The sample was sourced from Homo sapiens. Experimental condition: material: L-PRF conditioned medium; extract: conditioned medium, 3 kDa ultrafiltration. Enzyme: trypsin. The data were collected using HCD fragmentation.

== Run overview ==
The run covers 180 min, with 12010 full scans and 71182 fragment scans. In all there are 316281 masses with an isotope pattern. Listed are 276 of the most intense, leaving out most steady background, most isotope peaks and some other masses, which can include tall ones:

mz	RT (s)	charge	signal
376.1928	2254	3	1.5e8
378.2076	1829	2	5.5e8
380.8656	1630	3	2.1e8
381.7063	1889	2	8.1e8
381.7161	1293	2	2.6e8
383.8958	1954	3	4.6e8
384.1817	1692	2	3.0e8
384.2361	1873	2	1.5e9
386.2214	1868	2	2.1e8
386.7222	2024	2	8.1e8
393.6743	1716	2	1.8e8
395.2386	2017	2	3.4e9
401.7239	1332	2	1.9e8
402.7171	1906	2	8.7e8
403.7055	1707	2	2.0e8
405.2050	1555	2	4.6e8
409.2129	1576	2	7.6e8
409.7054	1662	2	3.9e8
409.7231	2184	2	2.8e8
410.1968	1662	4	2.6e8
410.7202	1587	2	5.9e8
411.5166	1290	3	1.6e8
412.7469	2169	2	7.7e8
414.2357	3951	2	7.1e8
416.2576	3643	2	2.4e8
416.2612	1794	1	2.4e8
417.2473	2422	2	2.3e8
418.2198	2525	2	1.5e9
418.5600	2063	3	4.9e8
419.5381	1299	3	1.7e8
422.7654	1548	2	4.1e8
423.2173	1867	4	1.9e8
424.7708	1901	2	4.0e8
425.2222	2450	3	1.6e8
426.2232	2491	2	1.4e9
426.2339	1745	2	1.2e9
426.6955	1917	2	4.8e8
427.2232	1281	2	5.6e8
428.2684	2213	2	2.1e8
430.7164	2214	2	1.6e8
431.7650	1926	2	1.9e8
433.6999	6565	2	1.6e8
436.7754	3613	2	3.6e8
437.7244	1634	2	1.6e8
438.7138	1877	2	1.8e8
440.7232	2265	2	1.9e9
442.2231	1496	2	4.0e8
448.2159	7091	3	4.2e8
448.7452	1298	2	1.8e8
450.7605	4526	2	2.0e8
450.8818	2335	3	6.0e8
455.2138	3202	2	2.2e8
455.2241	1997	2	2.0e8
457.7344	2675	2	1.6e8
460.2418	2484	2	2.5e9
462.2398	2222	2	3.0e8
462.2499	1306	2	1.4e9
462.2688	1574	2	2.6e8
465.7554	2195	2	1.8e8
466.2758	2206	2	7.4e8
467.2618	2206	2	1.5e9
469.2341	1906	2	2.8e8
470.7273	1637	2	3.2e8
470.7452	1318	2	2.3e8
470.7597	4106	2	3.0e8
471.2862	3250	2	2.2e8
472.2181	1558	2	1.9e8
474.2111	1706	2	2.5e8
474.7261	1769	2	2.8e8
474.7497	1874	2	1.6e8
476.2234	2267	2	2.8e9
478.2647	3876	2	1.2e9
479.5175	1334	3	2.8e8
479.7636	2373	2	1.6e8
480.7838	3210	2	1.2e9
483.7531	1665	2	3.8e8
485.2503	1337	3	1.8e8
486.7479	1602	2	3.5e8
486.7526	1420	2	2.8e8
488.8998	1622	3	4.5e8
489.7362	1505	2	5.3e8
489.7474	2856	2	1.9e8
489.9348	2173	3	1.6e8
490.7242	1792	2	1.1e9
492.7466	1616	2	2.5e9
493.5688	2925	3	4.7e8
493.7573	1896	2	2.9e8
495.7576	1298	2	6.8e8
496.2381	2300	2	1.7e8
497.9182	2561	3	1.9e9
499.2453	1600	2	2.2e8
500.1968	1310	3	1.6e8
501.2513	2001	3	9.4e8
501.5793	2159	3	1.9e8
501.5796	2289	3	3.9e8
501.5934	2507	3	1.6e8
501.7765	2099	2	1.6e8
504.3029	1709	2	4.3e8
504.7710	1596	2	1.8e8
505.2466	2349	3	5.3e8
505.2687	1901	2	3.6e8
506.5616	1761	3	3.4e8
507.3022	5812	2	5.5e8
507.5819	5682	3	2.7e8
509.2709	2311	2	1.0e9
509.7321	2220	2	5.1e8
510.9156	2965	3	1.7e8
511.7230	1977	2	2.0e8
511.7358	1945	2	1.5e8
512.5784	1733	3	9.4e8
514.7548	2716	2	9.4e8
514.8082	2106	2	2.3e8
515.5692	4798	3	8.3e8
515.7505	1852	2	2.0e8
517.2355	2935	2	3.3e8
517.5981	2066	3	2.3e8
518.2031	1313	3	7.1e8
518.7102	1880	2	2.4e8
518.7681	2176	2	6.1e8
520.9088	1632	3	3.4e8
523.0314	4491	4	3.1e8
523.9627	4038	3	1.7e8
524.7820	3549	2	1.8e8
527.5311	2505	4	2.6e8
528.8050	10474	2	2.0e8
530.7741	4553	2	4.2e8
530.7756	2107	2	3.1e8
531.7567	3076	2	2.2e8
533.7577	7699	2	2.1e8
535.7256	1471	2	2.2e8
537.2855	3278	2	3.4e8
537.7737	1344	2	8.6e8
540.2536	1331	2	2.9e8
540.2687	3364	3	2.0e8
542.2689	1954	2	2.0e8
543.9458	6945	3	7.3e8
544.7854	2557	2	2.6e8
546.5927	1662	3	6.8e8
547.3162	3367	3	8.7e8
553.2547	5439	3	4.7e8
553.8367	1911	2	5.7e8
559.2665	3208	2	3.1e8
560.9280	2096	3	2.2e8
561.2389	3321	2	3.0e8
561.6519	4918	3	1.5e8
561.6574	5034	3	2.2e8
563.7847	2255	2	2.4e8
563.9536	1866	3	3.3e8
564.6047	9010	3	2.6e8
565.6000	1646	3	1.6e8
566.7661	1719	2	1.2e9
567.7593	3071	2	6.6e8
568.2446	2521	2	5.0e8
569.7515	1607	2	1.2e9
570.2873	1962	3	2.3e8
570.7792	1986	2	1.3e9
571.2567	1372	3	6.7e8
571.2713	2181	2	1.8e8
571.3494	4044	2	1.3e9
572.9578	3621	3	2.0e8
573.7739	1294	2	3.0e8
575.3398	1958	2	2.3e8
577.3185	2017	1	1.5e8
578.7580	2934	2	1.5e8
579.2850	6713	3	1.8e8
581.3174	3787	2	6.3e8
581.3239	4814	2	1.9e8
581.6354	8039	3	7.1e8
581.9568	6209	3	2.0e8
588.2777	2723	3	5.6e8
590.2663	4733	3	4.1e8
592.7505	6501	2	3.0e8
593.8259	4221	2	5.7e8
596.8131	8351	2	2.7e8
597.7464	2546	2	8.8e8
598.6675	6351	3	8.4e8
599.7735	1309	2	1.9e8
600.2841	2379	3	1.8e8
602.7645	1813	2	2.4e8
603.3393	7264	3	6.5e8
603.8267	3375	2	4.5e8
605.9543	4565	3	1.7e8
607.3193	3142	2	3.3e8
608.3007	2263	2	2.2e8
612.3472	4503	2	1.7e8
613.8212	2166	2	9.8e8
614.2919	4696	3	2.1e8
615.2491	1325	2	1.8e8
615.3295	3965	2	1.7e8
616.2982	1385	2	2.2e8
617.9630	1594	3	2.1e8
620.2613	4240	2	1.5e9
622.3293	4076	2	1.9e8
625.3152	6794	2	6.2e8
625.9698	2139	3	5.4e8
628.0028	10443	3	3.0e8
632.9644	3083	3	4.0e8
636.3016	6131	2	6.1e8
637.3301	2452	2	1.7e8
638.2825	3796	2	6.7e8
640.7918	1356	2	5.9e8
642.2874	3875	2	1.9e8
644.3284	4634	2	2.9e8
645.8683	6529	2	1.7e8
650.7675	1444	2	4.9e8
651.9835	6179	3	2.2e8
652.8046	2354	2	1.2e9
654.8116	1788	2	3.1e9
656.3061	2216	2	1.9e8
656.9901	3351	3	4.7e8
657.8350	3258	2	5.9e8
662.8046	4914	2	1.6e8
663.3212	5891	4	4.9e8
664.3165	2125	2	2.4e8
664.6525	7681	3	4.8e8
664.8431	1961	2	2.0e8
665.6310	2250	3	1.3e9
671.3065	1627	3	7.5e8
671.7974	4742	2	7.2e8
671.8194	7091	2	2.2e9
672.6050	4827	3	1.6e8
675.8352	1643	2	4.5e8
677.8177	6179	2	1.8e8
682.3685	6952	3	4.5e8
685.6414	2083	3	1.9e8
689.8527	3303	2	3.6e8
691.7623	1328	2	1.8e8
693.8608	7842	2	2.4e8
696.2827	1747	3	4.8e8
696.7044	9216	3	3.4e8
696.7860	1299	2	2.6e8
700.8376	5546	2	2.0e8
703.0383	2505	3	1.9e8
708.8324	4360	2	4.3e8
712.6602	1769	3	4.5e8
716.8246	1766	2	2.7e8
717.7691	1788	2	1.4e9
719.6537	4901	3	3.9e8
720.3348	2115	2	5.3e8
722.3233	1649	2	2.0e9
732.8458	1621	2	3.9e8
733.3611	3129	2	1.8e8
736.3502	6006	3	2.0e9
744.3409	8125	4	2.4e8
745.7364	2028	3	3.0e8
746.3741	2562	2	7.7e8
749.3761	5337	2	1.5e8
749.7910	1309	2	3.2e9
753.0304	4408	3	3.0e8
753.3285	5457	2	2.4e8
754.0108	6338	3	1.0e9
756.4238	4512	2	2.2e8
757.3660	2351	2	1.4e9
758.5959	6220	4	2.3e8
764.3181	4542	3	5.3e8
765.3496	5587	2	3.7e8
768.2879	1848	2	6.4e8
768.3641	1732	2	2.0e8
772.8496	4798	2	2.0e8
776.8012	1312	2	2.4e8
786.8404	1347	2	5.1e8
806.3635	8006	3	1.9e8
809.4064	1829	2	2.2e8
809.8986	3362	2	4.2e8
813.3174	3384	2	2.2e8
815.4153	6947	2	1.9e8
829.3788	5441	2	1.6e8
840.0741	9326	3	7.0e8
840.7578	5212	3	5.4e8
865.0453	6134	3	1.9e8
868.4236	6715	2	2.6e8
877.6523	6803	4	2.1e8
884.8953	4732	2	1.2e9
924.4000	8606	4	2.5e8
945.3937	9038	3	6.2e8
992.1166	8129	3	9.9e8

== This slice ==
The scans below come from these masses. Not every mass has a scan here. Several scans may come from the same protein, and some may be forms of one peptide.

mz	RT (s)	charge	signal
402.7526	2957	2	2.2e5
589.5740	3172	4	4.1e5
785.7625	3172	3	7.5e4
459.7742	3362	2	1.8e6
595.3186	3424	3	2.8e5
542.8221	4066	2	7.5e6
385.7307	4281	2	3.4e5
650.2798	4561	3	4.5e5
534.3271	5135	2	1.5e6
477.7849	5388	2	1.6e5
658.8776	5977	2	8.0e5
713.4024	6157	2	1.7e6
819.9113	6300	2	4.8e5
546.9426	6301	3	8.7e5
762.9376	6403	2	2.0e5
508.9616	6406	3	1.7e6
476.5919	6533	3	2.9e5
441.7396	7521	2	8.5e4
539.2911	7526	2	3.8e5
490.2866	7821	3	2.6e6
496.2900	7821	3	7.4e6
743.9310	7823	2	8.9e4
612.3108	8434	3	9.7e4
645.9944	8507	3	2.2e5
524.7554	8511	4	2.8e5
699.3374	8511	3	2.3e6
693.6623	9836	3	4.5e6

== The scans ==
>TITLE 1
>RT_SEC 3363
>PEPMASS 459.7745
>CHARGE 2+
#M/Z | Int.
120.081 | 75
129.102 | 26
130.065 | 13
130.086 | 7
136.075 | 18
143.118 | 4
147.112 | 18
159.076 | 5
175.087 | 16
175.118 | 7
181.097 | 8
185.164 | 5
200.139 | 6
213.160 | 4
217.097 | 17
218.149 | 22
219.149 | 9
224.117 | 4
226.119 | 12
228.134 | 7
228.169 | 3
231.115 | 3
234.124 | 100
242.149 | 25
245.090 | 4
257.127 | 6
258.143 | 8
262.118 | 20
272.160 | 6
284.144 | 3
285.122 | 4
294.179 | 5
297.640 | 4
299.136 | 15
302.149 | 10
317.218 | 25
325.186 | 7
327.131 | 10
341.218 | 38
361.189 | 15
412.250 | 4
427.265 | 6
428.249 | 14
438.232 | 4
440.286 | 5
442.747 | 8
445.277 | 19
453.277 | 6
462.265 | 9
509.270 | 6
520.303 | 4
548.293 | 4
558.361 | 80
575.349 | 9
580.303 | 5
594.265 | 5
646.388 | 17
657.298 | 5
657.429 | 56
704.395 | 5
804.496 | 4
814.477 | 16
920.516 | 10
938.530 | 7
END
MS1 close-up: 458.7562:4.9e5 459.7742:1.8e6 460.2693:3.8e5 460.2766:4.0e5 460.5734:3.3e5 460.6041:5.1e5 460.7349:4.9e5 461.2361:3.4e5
Rank 1: NFVLQVAK
Confidence: very strong
Other candidates: -
Source protein: Multimerin-1 (MMRN1, Q13201)
Peak annotations:
- 120.081: Imm-F
- 129.102: y1-H2O
- 130.086: y1-NH3
- 147.112: y1
- 185.164: int VL-CO
- 200.139: y2-H2O
- 213.160: int VL
- 218.149: y2
- 228.134: int QV
- 234.124: a2
- 242.149: int LQ
- 245.090: b2-NH3
- 262.118: b2
- 317.218: y3
- 341.218: int VLQ
- 361.189: b3
- 427.265: y4-H2O
- 428.249: y4-NH3
- 440.286: int VLQV
- 445.277: y4
- 558.361: y5
- 657.429: y6
- 804.496: y7

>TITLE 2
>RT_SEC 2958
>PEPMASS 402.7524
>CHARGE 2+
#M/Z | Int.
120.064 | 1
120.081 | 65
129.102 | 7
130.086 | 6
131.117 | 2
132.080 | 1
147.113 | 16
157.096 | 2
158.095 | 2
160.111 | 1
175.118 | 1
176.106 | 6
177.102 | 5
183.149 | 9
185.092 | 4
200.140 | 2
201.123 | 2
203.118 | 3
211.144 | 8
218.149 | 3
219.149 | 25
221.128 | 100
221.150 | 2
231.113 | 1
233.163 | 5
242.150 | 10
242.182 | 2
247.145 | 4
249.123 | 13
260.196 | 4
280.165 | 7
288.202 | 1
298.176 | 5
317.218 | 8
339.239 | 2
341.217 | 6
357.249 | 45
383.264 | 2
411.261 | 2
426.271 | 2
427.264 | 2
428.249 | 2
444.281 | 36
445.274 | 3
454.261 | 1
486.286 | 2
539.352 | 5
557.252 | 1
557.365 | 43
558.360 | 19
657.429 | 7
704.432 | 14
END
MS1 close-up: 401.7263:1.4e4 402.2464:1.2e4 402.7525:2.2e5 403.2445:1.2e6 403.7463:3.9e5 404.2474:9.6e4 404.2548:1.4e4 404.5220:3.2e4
Compared with scan 1, this peptide measures about 114.04 Da lighter. Shared peaks include that scan's y1, y2, y3, y4, y5 and y6. Moved by the same mass: scan 1's b3 to 247.145 (b2 here).
Rank 1: FVLQVAK
Confidence: very strong
Other candidates: -
Source protein: Multimerin-1 (MMRN1, Q13201)
Peak annotations:
- 120.081: Imm-F
- 129.102: y1-H2O
- 130.086: y1-NH3
- 147.113: y1
- 200.140: y2-H2O
- 201.123: y2-NH3
- 218.149: y2
- 219.149: a2
- 247.145: b2
- 317.218: y3
- 341.217: int VLQ
- 427.264: y4-H2O
- 428.249: y4-NH3
- 445.274: y4
- 558.360: y5
- 657.429: y6

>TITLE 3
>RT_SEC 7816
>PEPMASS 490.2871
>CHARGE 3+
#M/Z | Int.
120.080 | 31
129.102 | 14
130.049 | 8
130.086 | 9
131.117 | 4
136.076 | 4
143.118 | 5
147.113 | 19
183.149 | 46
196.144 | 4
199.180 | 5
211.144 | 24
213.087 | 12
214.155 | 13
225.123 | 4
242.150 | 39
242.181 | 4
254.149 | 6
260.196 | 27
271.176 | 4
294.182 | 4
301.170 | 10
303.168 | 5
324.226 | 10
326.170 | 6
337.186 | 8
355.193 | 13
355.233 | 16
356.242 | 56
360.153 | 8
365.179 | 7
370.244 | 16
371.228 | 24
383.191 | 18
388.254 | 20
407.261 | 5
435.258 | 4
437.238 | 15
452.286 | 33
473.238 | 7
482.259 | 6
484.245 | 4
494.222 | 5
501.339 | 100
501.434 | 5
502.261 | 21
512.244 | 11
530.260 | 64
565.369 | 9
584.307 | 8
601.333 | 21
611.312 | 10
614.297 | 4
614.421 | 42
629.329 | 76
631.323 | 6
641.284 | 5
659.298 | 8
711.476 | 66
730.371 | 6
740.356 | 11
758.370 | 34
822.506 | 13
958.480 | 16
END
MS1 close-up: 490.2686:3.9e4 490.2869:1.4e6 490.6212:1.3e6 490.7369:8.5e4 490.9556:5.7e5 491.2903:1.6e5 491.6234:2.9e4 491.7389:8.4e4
Rank 1: GLT[Dehydrated]EFVEPIIQIK
Confidence: weak
Other candidates: GLTE[Dehydrated]FVEPIIQIK, very weak
Source protein: Multimerin-1 (MMRN1, Q13201)
Peak annotations, taking the likeliest candidate:
- 120.080: Imm-F
- 129.102: y1-H2O
- 130.086: y1-NH3
- 143.118: a2
- 147.113: y1
- 183.149: int PI-CO
- 211.144: int PI
- 213.087: int T[Dehydrated]E
- 214.155: int IQ-CO
- 242.150: int IQ
- 254.149: b3
- 260.196: y2
- 324.226: int PII
- 326.170: int LT[Dehydrated]E
- 355.233: int IIQ
- 356.242: y6++
- 360.153: int T[Dehydrated]EF
- 365.179: b4-H2O
- 370.244: y3-H2O
- 371.228: y3-NH3
- 383.191: b4
- 388.254: y3
- 452.286: int PIIQ
- 473.238: int LT[Dehydrated]EF
- 501.339: y4
- 512.244: b5-H2O
- 530.260: b5
- 565.369: int PIIQI
- 601.333: a6
- 611.312: b6-H2O
- 614.421: y5
- 629.329: b6
- 711.476: y6
- 730.371: a7
- 740.356: b7-H2O
- 758.370: b7
- 822.506: y7-H2O

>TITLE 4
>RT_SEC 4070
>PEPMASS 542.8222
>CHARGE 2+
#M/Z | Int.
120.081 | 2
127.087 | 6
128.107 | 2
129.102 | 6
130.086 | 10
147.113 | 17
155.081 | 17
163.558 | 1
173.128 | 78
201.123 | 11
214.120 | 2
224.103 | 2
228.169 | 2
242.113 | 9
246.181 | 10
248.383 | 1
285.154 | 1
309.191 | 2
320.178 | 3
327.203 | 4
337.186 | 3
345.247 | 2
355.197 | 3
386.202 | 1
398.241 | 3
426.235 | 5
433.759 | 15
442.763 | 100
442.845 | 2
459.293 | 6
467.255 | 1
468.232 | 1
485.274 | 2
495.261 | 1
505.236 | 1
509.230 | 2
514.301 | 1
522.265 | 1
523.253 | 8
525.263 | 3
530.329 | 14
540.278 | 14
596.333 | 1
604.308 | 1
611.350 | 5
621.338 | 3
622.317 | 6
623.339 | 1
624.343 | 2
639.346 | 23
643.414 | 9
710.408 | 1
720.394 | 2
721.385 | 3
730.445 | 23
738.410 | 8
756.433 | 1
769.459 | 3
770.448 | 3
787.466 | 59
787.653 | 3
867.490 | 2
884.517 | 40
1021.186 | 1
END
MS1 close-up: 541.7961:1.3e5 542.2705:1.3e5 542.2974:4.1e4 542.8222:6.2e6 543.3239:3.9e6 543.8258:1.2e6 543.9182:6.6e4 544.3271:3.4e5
Rank 1: SLPGSLANVVK
Confidence: very strong
Other candidates: -
Source protein: Multimerin-1 (MMRN1, Q13201)
Peak annotations:
- 127.087: int PG-CO
- 129.102: y1-H2O
- 130.086: y1-NH3
- 147.113: y1
- 155.081: int PG
- 173.128: a2
- 201.123: b2
- 214.120: int NV
- 224.103: int PGS-H2O
- 228.169: y2-H2O
- 242.113: int PGS
- 246.181: y2
- 285.154: int ANV
- 327.203: a4
- 337.186: b4-H2O
- 345.247: y3
- 355.197: b4
- 386.202: int SLAN
- 398.241: int LANV
- 426.235: int PGSLA
- 433.759: y9-H2O++
- 442.763: y9++
- 459.293: y4
- 530.329: y5
- 540.278: int PGSLAN
- 643.414: y6
- 730.445: y7
- 769.459: y8-H2O
- 787.466: y8
- 867.490: y9-NH3
- 884.517: y9

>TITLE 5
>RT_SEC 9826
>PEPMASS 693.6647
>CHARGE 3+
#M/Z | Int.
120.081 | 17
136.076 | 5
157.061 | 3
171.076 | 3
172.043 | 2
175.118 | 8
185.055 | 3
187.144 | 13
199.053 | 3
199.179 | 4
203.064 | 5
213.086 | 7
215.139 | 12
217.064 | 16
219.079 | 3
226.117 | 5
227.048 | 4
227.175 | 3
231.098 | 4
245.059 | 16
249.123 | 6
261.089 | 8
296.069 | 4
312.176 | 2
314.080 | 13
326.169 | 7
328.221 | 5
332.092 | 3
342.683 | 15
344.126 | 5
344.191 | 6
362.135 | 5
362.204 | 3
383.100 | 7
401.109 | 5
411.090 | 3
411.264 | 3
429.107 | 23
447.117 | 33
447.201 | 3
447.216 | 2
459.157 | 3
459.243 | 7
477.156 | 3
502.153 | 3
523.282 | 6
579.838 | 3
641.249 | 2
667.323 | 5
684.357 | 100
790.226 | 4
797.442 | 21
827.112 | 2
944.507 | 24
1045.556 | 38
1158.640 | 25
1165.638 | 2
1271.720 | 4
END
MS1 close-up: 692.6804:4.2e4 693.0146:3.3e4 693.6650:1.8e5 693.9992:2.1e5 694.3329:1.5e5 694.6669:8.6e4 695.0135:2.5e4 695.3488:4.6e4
Rank 1: C[Pyro-carbamidomethyl]TSDMETILTFIPQFHR
Confidence: weak
Other candidates: -
Source protein: Multimerin-1 (MMRN1, Q13201), if the peptide is right
Peak annotations:
- 120.081: Imm-F
- 175.118: y1
- 185.055: int SD-H2O
- 187.144: int TI-CO
- 199.179: int IL-CO
- 203.064: int SD
- 213.086: int ET-H2O
- 215.139: int TI
- 217.064: a2
- 226.117: int PQ
- 227.048: b2-H2O
- 227.175: int IL
- 231.098: int ET
- 245.059: b2
- 249.123: int TF
- 261.089: int ME
- 312.176: y2
- 314.080: b3-H2O
- 328.221: int TIL
- 332.092: b3
- 342.683: y5++
- 344.126: int MET-H2O
- 362.135: int MET
- 429.107: b4-H2O
- 447.117: b4
- 459.243: y3
- 523.282: y8++
- 667.323: y5-NH3
- 684.357: y5
- 797.442: y6
- 944.507: y7
- 1045.556: y8
- 1158.640: y9
- 1271.720: y10

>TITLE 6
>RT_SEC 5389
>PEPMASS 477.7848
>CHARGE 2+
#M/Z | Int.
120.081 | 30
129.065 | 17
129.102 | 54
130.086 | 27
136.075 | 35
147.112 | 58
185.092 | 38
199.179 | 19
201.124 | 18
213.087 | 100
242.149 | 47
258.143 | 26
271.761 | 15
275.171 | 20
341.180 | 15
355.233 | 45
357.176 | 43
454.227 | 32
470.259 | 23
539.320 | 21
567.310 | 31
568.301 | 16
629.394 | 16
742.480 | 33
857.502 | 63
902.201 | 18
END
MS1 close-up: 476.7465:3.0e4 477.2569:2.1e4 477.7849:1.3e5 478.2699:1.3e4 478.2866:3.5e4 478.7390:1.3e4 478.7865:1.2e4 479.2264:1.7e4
Rank 1: PDIQLLQK
Confidence: very strong
Other candidates: -
Source protein: Multimerin-1 (MMRN1, Q13201)
Peak annotations:
- 129.102: y1-H2O
- 130.086: y1-NH3
- 147.112: y1
- 185.092: a2
- 213.087: b2
- 242.149: int IQ
- 258.143: y2-NH3
- 275.171: y2
- 355.233: int IQL
- 357.176: int DIQ
- 454.227: b4
- 470.259: int DIQL
- 539.320: a5
- 567.310: b5
- 629.394: y5
- 742.480: y6
- 857.502: y7

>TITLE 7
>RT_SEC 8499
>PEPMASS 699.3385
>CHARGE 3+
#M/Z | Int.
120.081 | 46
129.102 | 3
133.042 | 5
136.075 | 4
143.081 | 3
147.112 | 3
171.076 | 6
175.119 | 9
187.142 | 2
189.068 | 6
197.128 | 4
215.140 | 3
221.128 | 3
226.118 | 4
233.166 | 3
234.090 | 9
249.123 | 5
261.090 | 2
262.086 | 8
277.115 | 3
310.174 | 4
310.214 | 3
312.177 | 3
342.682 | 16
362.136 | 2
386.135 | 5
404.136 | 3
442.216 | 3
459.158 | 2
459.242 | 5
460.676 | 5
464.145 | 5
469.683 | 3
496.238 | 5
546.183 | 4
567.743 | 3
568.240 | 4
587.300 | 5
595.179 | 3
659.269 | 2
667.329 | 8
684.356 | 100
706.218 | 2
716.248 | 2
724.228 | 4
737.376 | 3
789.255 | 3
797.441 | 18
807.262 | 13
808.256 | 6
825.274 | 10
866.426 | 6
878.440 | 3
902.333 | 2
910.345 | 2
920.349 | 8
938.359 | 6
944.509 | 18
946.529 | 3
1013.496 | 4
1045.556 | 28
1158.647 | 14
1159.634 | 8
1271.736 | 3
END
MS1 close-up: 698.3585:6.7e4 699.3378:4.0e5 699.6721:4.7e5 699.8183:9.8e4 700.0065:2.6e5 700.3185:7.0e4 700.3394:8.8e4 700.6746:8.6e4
Rank 1: C[Carbamidomethyl]TSDMETILTFIPQFHR
Confidence: very strong
Other candidates: -
Source protein: Multimerin-1 (MMRN1, Q13201)
Peak annotations:
- 120.081: Imm-F
- 133.042: a1
- 175.119: y1
- 197.128: int TI-H2O
- 215.140: int TI
- 221.128: int TF-CO
- 226.118: int PQ
- 234.090: a2
- 249.123: int TF
- 261.090: int ME
- 262.086: b2
- 312.177: y2
- 342.682: y5++
- 362.136: int MET
- 442.216: y3-NH3
- 459.242: y3
- 464.145: b4
- 587.300: y4
- 595.179: b5
- 667.329: y5-NH3
- 684.356: y5
- 706.218: b6-H2O
- 724.228: b6
- 797.441: y6
- 807.262: b7-H2O
- 825.274: b7
- 920.349: b8-H2O
- 938.359: b8
- 944.509: y7
- 1045.556: y8
- 1158.647: y9
- 1271.736: y10

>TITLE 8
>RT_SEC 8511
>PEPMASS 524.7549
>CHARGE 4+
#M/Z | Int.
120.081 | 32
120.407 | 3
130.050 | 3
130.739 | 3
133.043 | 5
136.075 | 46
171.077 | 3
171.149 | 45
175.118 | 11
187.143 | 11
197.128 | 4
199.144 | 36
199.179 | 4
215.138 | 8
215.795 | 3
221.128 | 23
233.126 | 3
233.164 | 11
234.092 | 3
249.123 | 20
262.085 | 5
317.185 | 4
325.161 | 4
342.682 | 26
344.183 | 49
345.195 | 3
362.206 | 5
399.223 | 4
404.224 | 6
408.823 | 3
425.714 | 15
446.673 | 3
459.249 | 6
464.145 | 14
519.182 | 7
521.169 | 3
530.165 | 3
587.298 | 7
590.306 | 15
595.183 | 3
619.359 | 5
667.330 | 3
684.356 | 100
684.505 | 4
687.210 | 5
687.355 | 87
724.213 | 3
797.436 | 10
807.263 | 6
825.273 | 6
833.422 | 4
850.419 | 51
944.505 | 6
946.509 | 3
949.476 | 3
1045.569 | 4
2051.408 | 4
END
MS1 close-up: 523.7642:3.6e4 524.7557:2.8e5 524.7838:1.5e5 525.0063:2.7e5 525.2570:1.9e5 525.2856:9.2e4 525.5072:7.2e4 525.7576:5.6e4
Same neutral mass as scan 7, at another charge and at about the same time. Shared peaks include that scan's y1, y3, y4, y5, y5++, y6, y7 and y8.
Rank 1: C[Carbamidomethyl]TSDMETILTFIPQFHR
Confidence: very strong
Other candidates: -
Source protein: Multimerin-1 (MMRN1, Q13201)
Peak annotations:
- 120.081: Imm-F
- 133.043: a1
- 175.118: y1
- 234.092: a2
- 262.085: b2
- 342.682: y5++
- 344.183: int ETI
- 362.206: int LTF
- 399.223: y6++
- 459.249: y3
- 464.145: b4
- 587.298: y4
- 595.183: b5
- 667.330: y5-NH3
- 684.356: y5
- 797.436: y6
- 807.263: b7-H2O
- 825.273: b7
- 944.505: y7
- 1045.569: y8

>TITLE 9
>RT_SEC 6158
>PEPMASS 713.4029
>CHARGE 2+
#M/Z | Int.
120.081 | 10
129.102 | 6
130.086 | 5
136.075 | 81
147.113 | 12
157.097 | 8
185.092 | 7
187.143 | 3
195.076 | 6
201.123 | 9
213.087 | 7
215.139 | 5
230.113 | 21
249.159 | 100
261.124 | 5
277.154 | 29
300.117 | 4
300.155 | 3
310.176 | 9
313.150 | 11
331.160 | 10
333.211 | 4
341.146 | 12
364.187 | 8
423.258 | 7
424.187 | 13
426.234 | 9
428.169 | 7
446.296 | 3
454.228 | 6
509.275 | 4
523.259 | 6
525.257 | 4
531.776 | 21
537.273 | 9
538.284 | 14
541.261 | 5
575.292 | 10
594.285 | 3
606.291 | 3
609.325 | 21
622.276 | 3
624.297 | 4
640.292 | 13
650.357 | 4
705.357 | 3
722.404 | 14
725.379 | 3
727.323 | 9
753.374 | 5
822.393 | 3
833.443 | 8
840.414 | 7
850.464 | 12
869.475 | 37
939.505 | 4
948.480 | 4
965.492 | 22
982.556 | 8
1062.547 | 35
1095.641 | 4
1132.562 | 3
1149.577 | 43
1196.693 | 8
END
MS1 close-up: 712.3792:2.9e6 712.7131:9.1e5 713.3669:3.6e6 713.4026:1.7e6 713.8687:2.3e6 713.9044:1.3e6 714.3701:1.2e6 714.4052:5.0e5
Rank 1: TQTLIPYYISVK
Confidence: very strong
Other candidates: -
Source protein: Multimerin-1 (MMRN1, Q13201)
Peak annotations:
- 129.102: y1-H2O
- 130.086: y1-NH3
- 136.075: Imm-Y
- 147.113: y1
- 213.087: b2-NH3
- 230.113: b2
- 313.150: b3-H2O
- 331.160: b3
- 333.211: y3
- 364.187: int YIS
- 424.187: int PYY
- 426.234: b4-H2O
- 446.296: y4
- 537.273: int IPYY
- 624.297: int PYYIS
- 869.475: y7
- 982.556: y8
- 1095.641: y9
- 1196.693: y10

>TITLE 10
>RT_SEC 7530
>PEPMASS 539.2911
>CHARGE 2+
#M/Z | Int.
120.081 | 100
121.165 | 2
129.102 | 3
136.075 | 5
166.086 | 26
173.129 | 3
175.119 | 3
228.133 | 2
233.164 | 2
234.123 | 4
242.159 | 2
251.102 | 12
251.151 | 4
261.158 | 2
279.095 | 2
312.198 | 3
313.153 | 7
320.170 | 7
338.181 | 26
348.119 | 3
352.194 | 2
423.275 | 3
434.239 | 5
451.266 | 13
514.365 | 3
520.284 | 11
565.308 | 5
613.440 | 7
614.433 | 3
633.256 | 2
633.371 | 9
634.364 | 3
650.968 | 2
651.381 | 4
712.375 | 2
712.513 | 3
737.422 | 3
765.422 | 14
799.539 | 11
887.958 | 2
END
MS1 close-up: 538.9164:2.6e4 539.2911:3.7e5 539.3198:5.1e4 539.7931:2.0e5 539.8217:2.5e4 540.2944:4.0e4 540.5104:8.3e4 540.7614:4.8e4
Rank 1: SIHLSINFF
Confidence: very strong
Other candidates: -
Source protein: Multimerin-1 (MMRN1, Q13201)
Peak annotations:
- 120.081: Imm-F
- 166.086: y1
- 173.129: a2
- 228.133: int IN
- 251.151: int IH
- 313.153: y2
- 320.170: b3-H2O
- 338.181: b3
- 451.266: b4
- 520.284: b5-H2O
- 633.371: b6-H2O
- 651.381: b6
- 765.422: b7

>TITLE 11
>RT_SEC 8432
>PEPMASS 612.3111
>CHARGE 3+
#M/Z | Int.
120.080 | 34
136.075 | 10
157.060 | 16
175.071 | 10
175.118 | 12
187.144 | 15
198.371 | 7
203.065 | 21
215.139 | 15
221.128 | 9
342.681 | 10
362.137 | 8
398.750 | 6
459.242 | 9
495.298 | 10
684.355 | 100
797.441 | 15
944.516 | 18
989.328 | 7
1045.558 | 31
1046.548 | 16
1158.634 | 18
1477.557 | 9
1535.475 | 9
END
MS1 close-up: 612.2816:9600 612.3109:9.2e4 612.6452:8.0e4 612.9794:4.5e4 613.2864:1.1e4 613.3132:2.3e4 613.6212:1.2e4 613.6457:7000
Compared with scan 8, this peptide measures about 261.08 Da lighter. Shared peaks include that scan's y1, y3, y5, y5++, y6, y7 and y8. Shifted by that mass: that scan's b4 to 203.065 (b2 here).
Rank 1: SDMETILTFIPQFHR
Confidence: very strong
Other candidates: -
Source protein: Multimerin-1 (MMRN1, Q13201)
Peak annotations:
- 120.080: Imm-F
- 175.071: a2
- 175.118: y1
- 187.144: int TI-CO
- 203.065: b2
- 215.139: int TI
- 342.681: y5++
- 362.137: int MET
- 459.242: y3
- 684.355: y5
- 797.441: y6
- 944.516: y7
- 1045.558: y8
- 1158.634: y9

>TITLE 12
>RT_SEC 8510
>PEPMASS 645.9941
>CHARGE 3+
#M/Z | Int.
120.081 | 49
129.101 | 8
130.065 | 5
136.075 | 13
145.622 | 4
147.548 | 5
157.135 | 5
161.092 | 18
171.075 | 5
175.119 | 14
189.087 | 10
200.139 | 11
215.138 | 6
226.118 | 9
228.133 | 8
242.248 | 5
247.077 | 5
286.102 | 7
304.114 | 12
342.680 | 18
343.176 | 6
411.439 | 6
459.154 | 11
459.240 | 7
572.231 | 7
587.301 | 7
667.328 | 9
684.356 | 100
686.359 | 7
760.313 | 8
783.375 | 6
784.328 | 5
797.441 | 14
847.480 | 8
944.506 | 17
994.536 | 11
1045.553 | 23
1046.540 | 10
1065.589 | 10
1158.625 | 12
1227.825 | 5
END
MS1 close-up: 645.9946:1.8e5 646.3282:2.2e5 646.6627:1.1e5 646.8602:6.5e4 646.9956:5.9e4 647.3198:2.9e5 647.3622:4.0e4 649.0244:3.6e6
Against scan 11, the neutral mass is about 101.05 Da heavier. The peaks in common include that scan's y1, y3, y5, y5++, y6, y7, y8 and y9. Shifted by that mass: that scan's b2 to 304.114 (b3 here).
Rank 1: TSDMETILTFIPQFHR
Confidence: very strong
Other candidates: -
Source protein: Multimerin-1 (MMRN1, Q13201)
Peak annotations:
- 120.081: Imm-F
- 161.092: a2
- 171.075: b2-H2O
- 175.119: y1
- 189.087: b2
- 215.138: int TI
- 226.118: int PQ
- 286.102: b3-H2O
- 304.114: b3
- 342.680: y5++
- 459.240: y3
- 587.301: y4
- 667.328: y5-NH3
- 684.356: y5
- 760.313: b7-H2O
- 797.441: y6
- 944.506: y7
- 1045.553: y8
- 1158.625: y9

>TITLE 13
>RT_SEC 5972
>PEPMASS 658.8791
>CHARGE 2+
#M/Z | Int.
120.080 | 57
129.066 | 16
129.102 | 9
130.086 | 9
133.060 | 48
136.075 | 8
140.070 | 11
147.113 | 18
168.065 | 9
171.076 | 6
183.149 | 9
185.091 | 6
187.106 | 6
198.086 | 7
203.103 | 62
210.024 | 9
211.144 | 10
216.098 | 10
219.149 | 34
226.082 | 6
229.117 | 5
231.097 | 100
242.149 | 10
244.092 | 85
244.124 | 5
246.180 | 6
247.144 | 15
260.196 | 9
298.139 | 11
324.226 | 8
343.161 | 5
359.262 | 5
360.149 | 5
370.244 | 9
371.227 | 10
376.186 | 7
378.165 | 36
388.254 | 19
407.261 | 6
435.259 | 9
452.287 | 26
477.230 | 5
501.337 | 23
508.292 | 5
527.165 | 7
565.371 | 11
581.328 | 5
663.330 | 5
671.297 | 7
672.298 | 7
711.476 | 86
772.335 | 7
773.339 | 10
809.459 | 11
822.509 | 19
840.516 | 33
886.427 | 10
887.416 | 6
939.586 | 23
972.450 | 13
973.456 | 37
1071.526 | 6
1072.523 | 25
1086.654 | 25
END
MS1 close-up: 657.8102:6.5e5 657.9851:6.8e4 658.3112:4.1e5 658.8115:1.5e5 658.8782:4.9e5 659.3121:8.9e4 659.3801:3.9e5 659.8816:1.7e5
Rank 1: TEFVEPIIQIK
Confidence: very strong
Other candidates: -
Source protein: Multimerin-1 (MMRN1, Q13201)
Peak annotations:
- 120.080: Imm-F
- 129.102: y1-H2O
- 130.086: y1-NH3
- 147.113: y1
- 183.149: int PI-CO
- 203.103: a2
- 211.144: int PI
- 219.149: int FV-CO
- 229.117: int VE
- 231.097: b2
- 242.149: int IQ
- 247.144: int FV
- 260.196: y2
- 324.226: int PII
- 370.244: y3-H2O
- 371.227: y3-NH3
- 376.186: int EFV
- 378.165: b3
- 388.254: y3
- 452.287: int PIIQ
- 477.230: b4
- 501.337: y4
- 565.371: int PIIQI
- 711.476: y6
- 822.509: y7-H2O
- 840.516: y7
- 939.586: y8
- 1086.654: y9

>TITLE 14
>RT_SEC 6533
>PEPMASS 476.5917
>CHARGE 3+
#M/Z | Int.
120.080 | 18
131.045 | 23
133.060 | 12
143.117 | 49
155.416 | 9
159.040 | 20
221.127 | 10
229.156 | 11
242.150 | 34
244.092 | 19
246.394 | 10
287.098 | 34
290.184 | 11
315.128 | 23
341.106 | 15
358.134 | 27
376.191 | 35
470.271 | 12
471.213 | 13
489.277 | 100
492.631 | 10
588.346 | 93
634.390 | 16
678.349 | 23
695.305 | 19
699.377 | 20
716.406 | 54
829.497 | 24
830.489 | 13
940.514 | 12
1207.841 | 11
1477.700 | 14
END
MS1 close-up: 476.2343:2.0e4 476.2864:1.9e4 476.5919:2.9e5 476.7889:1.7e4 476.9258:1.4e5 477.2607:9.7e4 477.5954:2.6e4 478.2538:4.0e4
Rank 1: [Carbamyl]-DQALQLQVLNSR
Confidence: strong
Other candidates: -
Source protein: Multimerin-1 (MMRN1, Q13201)
Peak annotations:
- 131.045: a1
- 159.040: b1
- 242.150: int LQ
- 287.098: b2
- 341.106: b3-NH3
- 358.134: b3
- 376.191: y3
- 470.271: y8-H2O++
- 471.213: b4
- 489.277: y4
- 588.346: y5
- 699.377: y6-NH3
- 716.406: y6
- 829.497: y7
- 940.514: y8-NH3

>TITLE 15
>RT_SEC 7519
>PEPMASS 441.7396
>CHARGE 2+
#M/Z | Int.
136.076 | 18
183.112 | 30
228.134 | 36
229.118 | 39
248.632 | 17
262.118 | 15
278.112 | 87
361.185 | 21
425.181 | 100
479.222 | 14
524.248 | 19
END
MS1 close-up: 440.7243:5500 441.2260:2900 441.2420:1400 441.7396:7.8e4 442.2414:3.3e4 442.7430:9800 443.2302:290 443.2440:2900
Rank 1: YNFVLQV
Confidence: strong
Other candidates: -
Source protein: Multimerin-1 (MMRN1, Q13201)
Peak annotations:
- 136.076: Imm-Y
- 228.134: y2-H2O
- 229.118: y2-NH3
- 262.118: int NF
- 278.112: b2
- 361.185: int NFV
- 425.181: b3
- 524.248: b4

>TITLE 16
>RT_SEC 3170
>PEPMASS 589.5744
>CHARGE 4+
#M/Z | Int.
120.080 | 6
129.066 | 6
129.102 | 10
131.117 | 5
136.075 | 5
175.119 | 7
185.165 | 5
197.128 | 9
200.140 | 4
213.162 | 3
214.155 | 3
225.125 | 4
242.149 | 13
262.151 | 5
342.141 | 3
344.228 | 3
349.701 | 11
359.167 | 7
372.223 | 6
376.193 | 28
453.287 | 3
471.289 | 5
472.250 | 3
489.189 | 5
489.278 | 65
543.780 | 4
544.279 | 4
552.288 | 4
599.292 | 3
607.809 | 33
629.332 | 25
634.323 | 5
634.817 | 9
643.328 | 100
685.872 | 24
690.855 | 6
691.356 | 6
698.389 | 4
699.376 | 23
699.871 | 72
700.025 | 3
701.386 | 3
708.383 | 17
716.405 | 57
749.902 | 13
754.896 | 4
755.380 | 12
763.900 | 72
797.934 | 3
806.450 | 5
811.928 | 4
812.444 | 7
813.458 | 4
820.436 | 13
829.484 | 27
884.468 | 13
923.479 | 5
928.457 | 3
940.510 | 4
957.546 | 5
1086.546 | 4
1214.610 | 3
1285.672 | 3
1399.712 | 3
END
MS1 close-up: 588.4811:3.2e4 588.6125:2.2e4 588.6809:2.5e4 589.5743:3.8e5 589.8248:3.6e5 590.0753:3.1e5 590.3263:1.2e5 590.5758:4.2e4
Compared with scan 14, the neutral mass is about 927.52 Da heavier. Shared peaks include that scan's y3, y4, y6 and y7. Shifted by that mass: scan 14's b1 to 1086.546 (b10 here), b2 to 1214.610 (b11 here).
Rank 1: KGSVVTNERDQALQLQVLNSR
Confidence: very strong
Other candidates: -
Source protein: Multimerin-1 (MMRN1, Q13201)
Peak annotations:
- 175.119: y1
- 214.155: int LQ-CO
- 242.149: int LQ
- 262.151: y2
- 344.228: a4
- 349.701: y6-H2O++
- 359.167: y3-NH3
- 372.223: b4
- 376.193: y3
- 453.287: b5-H2O
- 471.289: b5
- 472.250: y4-NH3
- 489.278: y4
- 543.780: b10++
- 544.279: b10++ isotope
- 599.292: b11-NH3++
- 607.809: b11++
- 634.323: b12-H2O++
- 634.817: b12-NH3++
- 643.328: b12++
- 691.356: b13-NH3++
- 698.389: y6-H2O
- 699.376: y6-NH3
- 699.871: b13++
- 716.405: y6
- 754.896: b14-H2O++
- 755.380: b14-NH3++
- 763.900: b14++
- 811.928: b15-NH3++
- 820.436: b15++
- 829.484: y7
- 884.468: b16++
- 957.546: y8
- 1086.546: b10
- 1214.610: b11

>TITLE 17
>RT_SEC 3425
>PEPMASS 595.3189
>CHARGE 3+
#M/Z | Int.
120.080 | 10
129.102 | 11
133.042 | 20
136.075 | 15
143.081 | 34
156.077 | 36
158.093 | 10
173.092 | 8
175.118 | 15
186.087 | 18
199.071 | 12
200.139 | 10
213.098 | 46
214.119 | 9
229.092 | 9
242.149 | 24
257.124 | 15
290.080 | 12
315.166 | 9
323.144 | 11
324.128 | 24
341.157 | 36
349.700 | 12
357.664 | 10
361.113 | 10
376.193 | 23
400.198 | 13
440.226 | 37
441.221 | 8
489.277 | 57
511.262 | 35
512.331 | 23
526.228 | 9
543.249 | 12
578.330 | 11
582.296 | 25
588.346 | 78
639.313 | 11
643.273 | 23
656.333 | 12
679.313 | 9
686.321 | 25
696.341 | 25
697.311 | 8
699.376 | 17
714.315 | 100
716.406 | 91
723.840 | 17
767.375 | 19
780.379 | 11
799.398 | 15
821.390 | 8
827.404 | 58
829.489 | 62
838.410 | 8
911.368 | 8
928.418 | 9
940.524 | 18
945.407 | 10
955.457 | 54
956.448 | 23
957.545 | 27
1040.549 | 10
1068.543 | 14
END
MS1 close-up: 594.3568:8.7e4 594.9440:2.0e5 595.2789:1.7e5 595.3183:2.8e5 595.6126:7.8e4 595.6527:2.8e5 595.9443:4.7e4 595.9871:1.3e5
Against scan 16, this peptide measures about 571.33 Da lighter. Shared peaks include scan 16's y1, y3, y4, y6, y7 and y8. Moved by the same mass, divided by the ion's charge: scan 16's b11 to 643.273 (b5 here), b12++ to 357.664 (b6++ here).
Rank 1: NERDQALQLQVLNSR
Confidence: very strong
Other candidates: -
Source protein: Multimerin-1 (MMRN1, Q13201)
Peak annotations:
- 158.093: y1-NH3
- 175.118: y1
- 242.149: int LQ
- 315.166: int LNS
- 349.700: y6-H2O++
- 357.664: b6++
- 376.193: y3
- 400.198: b3
- 489.277: y4
- 588.346: y5
- 643.273: b5
- 686.321: a6
- 699.376: y6-NH3
- 714.315: b6
- 716.406: y6
- 827.404: b7
- 829.489: y7
- 940.524: y8-NH3
- 955.457: b8
- 957.545: y8
- 1040.549: a9
- 1068.543: b9

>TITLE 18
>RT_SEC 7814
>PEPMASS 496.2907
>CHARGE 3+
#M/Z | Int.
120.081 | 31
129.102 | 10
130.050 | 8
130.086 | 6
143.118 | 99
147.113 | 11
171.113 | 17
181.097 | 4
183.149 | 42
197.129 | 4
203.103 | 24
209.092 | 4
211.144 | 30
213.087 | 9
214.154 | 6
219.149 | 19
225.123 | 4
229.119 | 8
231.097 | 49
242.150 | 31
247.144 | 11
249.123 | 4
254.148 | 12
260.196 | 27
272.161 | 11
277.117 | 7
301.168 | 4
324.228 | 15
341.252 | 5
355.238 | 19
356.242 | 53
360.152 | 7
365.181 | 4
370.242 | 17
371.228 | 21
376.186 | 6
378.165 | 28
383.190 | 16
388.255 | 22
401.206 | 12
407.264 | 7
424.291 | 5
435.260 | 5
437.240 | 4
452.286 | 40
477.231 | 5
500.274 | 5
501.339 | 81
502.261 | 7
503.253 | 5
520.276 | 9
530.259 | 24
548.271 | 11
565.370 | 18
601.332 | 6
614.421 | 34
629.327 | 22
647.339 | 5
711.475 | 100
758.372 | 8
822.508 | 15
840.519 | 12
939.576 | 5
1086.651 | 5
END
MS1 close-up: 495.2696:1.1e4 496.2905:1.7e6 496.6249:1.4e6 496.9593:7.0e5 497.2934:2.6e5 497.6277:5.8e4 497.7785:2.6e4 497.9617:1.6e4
Relative to scan 13, this peptide measures about 170.11 Da heavier. The peaks in common include scan 13's y1, y2, y3, y4, y6, y7 and y9. Shifted by that mass: scan 13's b2 to 401.206 (b4 here), b3 to 548.271 (b5 here), b4 to 647.339 (b6 here).
Rank 1: GLTEFVEPIIQIK
Confidence: very strong
Other candidates: -
Source protein: Multimerin-1 (MMRN1, Q13201)
Peak annotations:
- 120.081: Imm-F
- 129.102: y1-H2O
- 130.086: y1-NH3
- 143.118: a2
- 147.113: y1
- 171.113: b2
- 183.149: int PI-CO
- 203.103: int TE-CO
- 211.144: int PI
- 213.087: int TE-H2O
- 214.154: int IQ-CO
- 219.149: int FV-CO
- 229.119: int VE
- 231.097: int TE
- 242.150: int IQ
- 247.144: int FV
- 249.123: int EF-CO
- 254.148: b3-H2O
- 260.196: y2
- 272.161: b3
- 277.117: int EF
- 324.228: int PII
- 356.242: y6++
- 360.152: int TEF-H2O
- 370.242: y3-H2O
- 371.228: y3-NH3
- 376.186: int EFV
- 378.165: int TEF
- 383.190: b4-H2O
- 388.255: y3
- 401.206: b4
- 452.286: int PIIQ
- 477.231: int TEFV
- 501.339: y4
- 520.276: a5
- 530.259: b5-H2O
- 548.271: b5
- 565.370: int PIIQI
- 614.421: y5
- 629.327: b6-H2O
- 647.339: b6
- 711.475: y6
- 758.372: b7-H2O
- 822.508: y7-H2O
- 840.519: y7
- 1086.651: y9

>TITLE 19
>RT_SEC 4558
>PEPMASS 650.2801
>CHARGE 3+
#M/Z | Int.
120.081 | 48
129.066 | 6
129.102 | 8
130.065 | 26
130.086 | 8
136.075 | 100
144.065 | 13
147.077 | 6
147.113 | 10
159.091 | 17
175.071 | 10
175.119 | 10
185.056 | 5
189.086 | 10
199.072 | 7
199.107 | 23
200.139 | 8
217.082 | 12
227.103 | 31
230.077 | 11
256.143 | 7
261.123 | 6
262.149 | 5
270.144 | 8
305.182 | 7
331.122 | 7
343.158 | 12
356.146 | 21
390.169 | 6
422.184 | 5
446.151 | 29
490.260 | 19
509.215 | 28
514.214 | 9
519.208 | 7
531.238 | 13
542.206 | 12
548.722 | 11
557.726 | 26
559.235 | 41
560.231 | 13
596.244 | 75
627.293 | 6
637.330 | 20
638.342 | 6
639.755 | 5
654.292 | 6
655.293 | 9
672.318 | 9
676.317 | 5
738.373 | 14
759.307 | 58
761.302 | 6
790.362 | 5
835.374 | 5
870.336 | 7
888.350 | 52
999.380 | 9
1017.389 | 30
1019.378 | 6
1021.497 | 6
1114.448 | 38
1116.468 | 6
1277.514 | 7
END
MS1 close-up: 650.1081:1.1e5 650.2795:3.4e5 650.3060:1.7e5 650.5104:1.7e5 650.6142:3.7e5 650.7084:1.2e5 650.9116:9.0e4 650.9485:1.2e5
Rank 1: N[Deamidated]TDNIIYPEEYSSC[Carbamidomethyl]SR
Confidence: moderate
Other candidates: NTDN[Deamidated]IIYPEEYSSC[Carbamidomethyl]SR, very weak
Source protein: Multimerin-1 (MMRN1, Q13201)
Peak annotations, taking the likeliest candidate:
- 136.075: Imm-Y
- 147.077: int SS-CO
- 175.071: int SS
- 175.119: y1
- 189.086: a2
- 199.072: b2-H2O
- 199.107: int PE-CO
- 217.082: b2
- 227.103: int PE
- 230.077: int DN
- 261.123: int YP
- 262.149: y2
- 331.122: int TDN
- 343.158: int DNI
- 356.146: int PEE
- 422.184: y3
- 446.151: b4
- 509.215: y4
- 519.208: int YPEE
- 531.238: a5
- 542.206: b5-NH3
- 548.722: y9-H2O++
- 557.726: y9++
- 559.235: b5
- 596.244: y5
- 655.293: b6-NH3
- 672.318: b6
- 759.307: y6
- 835.374: b7
- 870.336: y7-H2O
- 888.350: y7
- 999.380: y8-H2O
- 1017.389: y8
- 1114.448: y9
- 1277.514: y10

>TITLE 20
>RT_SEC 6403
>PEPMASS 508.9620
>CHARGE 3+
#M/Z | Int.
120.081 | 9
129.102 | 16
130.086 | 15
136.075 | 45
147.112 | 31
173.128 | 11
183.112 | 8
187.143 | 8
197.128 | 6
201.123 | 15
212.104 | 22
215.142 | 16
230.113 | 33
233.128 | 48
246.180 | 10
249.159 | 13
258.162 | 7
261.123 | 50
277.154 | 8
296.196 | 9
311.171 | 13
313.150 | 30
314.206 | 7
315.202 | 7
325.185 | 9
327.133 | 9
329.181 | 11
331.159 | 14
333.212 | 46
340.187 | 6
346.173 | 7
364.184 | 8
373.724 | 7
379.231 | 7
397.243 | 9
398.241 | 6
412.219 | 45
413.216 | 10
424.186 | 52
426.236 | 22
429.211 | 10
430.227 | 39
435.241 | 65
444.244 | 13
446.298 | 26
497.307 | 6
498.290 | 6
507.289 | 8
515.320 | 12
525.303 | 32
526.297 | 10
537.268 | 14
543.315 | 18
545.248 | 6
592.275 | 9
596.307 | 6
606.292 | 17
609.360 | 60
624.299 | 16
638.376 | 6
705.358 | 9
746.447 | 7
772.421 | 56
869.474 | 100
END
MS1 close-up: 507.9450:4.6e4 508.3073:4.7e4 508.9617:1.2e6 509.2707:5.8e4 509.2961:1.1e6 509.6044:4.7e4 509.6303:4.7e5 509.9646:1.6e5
Compared with scan 9, this peptide measures about 99.07 Da heavier. Recurring here: scan 9's y1, y3, y4 and y7. Moved by the same mass: that scan's b2 to 329.181 (b3 here), b3 to 430.227 (b4 here).
Rank 1: VTQTLIPYYISVK
Confidence: very strong
Other candidates: -
Source protein: Multimerin-1 (MMRN1, Q13201)
Peak annotations:
- 129.102: y1-H2O
- 130.086: y1-NH3
- 136.075: Imm-Y
- 147.112: y1
- 173.128: a2
- 183.112: b2-H2O
- 201.123: b2
- 212.104: int TQ-H2O
- 215.142: y4-NH3++
- 230.113: int TQ
- 233.128: int PY-CO
- 246.180: y2
- 249.159: int YI-CO
- 261.123: int PY
- 277.154: int YI
- 311.171: b3-H2O
- 313.150: int TQT-H2O
- 315.202: y3-H2O
- 327.133: int YY
- 329.181: b3
- 331.159: int TQT
- 333.212: y3
- 346.173: int YIS-H2O
- 364.184: int YIS
- 412.219: b4-H2O
- 424.186: int PYY
- 426.236: y7-H2O++
- 430.227: b4
- 435.241: y7++
- 444.244: int TQTL
- 446.298: y4
- 515.320: a5
- 525.303: b5-H2O
- 537.268: int IPYY
- 543.315: b5
- 609.360: y5
- 624.299: int PYYIS
- 772.421: y6
- 869.474: y7

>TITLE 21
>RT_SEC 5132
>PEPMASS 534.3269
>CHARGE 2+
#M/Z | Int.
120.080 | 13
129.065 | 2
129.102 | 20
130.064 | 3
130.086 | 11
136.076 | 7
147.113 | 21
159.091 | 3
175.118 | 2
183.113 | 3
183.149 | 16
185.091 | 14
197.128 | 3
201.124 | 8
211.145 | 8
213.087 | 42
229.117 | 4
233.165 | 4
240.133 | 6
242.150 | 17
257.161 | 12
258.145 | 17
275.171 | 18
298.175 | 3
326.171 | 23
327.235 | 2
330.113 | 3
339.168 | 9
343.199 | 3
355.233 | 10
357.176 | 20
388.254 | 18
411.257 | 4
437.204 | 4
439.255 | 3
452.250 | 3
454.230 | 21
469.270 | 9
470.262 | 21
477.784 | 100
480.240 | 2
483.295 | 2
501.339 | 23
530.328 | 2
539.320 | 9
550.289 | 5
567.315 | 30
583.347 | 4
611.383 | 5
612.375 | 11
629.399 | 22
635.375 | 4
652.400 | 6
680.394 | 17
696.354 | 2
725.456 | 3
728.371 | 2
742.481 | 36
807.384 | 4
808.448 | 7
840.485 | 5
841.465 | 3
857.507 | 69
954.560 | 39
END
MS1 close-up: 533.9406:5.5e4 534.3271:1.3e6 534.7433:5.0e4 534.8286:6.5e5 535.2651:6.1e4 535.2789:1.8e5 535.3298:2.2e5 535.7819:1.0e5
Relative to scan 6, the neutral mass is about 113.08 Da heavier. Recurring here: that scan's y1, y2, y5, y6 and y7. Shifted by that mass: that scan's b2 to 326.171 (b3 here), b4 to 567.315 (b5 here), b5 to 680.394 (b6 here).
Rank 1: LPDIQLLQK
Confidence: very strong
Other candidates: -
Source protein: Multimerin-1 (MMRN1, Q13201)
Peak annotations:
- 129.102: y1-H2O
- 130.086: y1-NH3
- 147.113: y1
- 183.149: a2
- 185.091: int PD-CO
- 201.124: int DI-CO
- 211.145: b2
- 213.087: int PD
- 229.117: int DI
- 242.150: int IQ
- 257.161: y2-H2O
- 258.145: y2-NH3
- 275.171: y2
- 298.175: a3
- 326.171: b3
- 355.233: int IQL
- 357.176: int DIQ
- 388.254: y3
- 411.257: a4
- 439.255: b4
- 454.230: int PDIQ
- 469.270: y8-NH3++
- 470.262: int DIQL
- 477.784: y8++
- 483.295: int QLLQ
- 501.339: y4
- 539.320: a5
- 550.289: b5-NH3
- 567.315: b5
- 612.375: y5-NH3
- 629.399: y5
- 652.400: a6
- 680.394: b6
- 725.456: y6-NH3
- 742.481: y6
- 840.485: y7-NH3
- 857.507: y7
- 954.560: y8

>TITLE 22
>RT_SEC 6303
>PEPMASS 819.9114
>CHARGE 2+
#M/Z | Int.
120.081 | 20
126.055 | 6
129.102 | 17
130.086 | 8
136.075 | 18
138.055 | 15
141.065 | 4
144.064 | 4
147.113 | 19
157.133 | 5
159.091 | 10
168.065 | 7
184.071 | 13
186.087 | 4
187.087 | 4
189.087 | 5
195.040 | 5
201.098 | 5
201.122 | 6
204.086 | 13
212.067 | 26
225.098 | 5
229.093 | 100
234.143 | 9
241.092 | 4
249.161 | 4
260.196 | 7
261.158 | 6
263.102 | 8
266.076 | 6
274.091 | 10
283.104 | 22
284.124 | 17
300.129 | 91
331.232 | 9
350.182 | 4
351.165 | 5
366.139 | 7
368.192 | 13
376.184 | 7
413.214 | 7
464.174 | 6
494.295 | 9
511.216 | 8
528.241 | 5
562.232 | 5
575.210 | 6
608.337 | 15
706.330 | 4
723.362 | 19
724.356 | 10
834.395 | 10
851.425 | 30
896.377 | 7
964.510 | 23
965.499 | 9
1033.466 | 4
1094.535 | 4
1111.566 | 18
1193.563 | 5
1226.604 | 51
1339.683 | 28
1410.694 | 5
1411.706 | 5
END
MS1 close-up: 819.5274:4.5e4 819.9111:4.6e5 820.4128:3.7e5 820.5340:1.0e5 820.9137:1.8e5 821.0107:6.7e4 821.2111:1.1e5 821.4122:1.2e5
Rank 1: NNAIDFIQDNYALK
Confidence: very strong
Other candidates: -
Source protein: Multimerin-1 (MMRN1, Q13201)
Peak annotations:
- 120.081: Imm-F
- 129.102: y1-H2O
- 130.086: y1-NH3
- 136.075: Imm-Y
- 147.113: y1
- 186.087: int NA
- 201.098: a2
- 212.067: b2-NH3
- 229.093: b2
- 260.196: y2
- 261.158: int FI
- 263.102: int DF
- 283.104: b3-NH3
- 300.129: b3
- 331.232: y3
- 376.184: int IDF
- 413.214: b4
- 464.174: int DNYA
- 494.295: y4
- 511.216: b5-NH3
- 528.241: b5
- 608.337: y5
- 706.330: y6-NH3
- 723.362: y6
- 834.395: y7-NH3
- 851.425: y7
- 964.510: y8
- 1094.535: y9-NH3
- 1111.566: y9
- 1226.604: y10
- 1339.683: y11

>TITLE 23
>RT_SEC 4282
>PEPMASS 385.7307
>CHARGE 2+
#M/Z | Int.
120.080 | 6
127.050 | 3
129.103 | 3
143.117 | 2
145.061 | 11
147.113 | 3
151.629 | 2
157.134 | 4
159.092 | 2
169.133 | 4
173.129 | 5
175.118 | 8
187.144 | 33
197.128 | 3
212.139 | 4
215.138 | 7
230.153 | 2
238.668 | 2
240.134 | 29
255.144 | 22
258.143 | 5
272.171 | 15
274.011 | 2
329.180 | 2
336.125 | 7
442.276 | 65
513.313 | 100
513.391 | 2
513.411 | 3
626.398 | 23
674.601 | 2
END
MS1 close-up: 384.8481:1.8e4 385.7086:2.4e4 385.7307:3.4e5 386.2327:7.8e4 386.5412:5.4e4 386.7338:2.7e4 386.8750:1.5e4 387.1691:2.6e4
Rank 1: [Carbamyl]-TLAGIPR
Confidence: strong
Other candidates: -
Source protein: Multimerin-1 (MMRN1, Q13201)
Peak annotations:
- 145.061: b1
- 175.118: y1
- 240.134: b2-H2O
- 255.144: y2-NH3
- 258.143: b2
- 272.171: y2
- 329.180: b3
- 442.276: y4
- 513.313: y5
- 626.398: y6

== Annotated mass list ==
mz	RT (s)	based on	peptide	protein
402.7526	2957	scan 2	FVLQVAK	MMRN1
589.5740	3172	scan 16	KGSVVTNERDQALQLQVLNSR	MMRN1
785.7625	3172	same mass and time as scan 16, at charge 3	KGSVVTNERDQALQLQVLNSR	MMRN1
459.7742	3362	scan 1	NFVLQVAK	MMRN1
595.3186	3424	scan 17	NERDQALQLQVLNSR	MMRN1
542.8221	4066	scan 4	SLPGSLANVVK	MMRN1
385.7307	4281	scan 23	[Carbamyl]-TLAGIPR	MMRN1
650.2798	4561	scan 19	N[Deamidated]TDNIIYPEEYSSC[Carbamidomethyl]SR (site uncertain)	MMRN1
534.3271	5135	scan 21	LPDIQLLQK	MMRN1
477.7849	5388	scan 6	PDIQLLQK	MMRN1
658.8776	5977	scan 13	TEFVEPIIQIK	MMRN1
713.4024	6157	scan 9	TQTLIPYYISVK	MMRN1
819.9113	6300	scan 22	NNAIDFIQDNYALK	MMRN1
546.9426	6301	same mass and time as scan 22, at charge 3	NNAIDFIQDNYALK	MMRN1
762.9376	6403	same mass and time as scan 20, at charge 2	VTQTLIPYYISVK	MMRN1
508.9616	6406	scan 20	VTQTLIPYYISVK	MMRN1
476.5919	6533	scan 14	[Carbamyl]-DQALQLQVLNSR	MMRN1
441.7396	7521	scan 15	YNFVLQV	MMRN1
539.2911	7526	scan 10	SIHLSINFF	MMRN1
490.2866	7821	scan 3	GLT[Dehydrated]EFVEPIIQIK (site uncertain)	MMRN1
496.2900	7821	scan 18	GLTEFVEPIIQIK	MMRN1
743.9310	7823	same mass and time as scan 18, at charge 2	GLTEFVEPIIQIK	MMRN1
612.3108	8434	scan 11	SDMETILTFIPQFHR	MMRN1
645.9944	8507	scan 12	TSDMETILTFIPQFHR	MMRN1
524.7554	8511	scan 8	C[Carbamidomethyl]TSDMETILTFIPQFHR	MMRN1
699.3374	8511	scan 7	C[Carbamidomethyl]TSDMETILTFIPQFHR	MMRN1
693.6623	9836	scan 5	C[Pyro-carbamidomethyl]TSDMETILTFIPQFHR (only a guess)	MMRN1, if the peptide is right

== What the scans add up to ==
- Scans 1, 2, 3, 4, 6, 7, 8, 9, 10, 11, 12, 13, 14, 15, 16, 17, 18, 19, 20, 21, 22 and 23: 20 peptides of Multimerin-1 (MMRN1, Q13201). These scans cover residues 736-749, 765-781, 796-811, 869-902, 910-918, 953-974, 989-999 and 1032-1047 of its 1228 residues. Scan 5 may belong here too.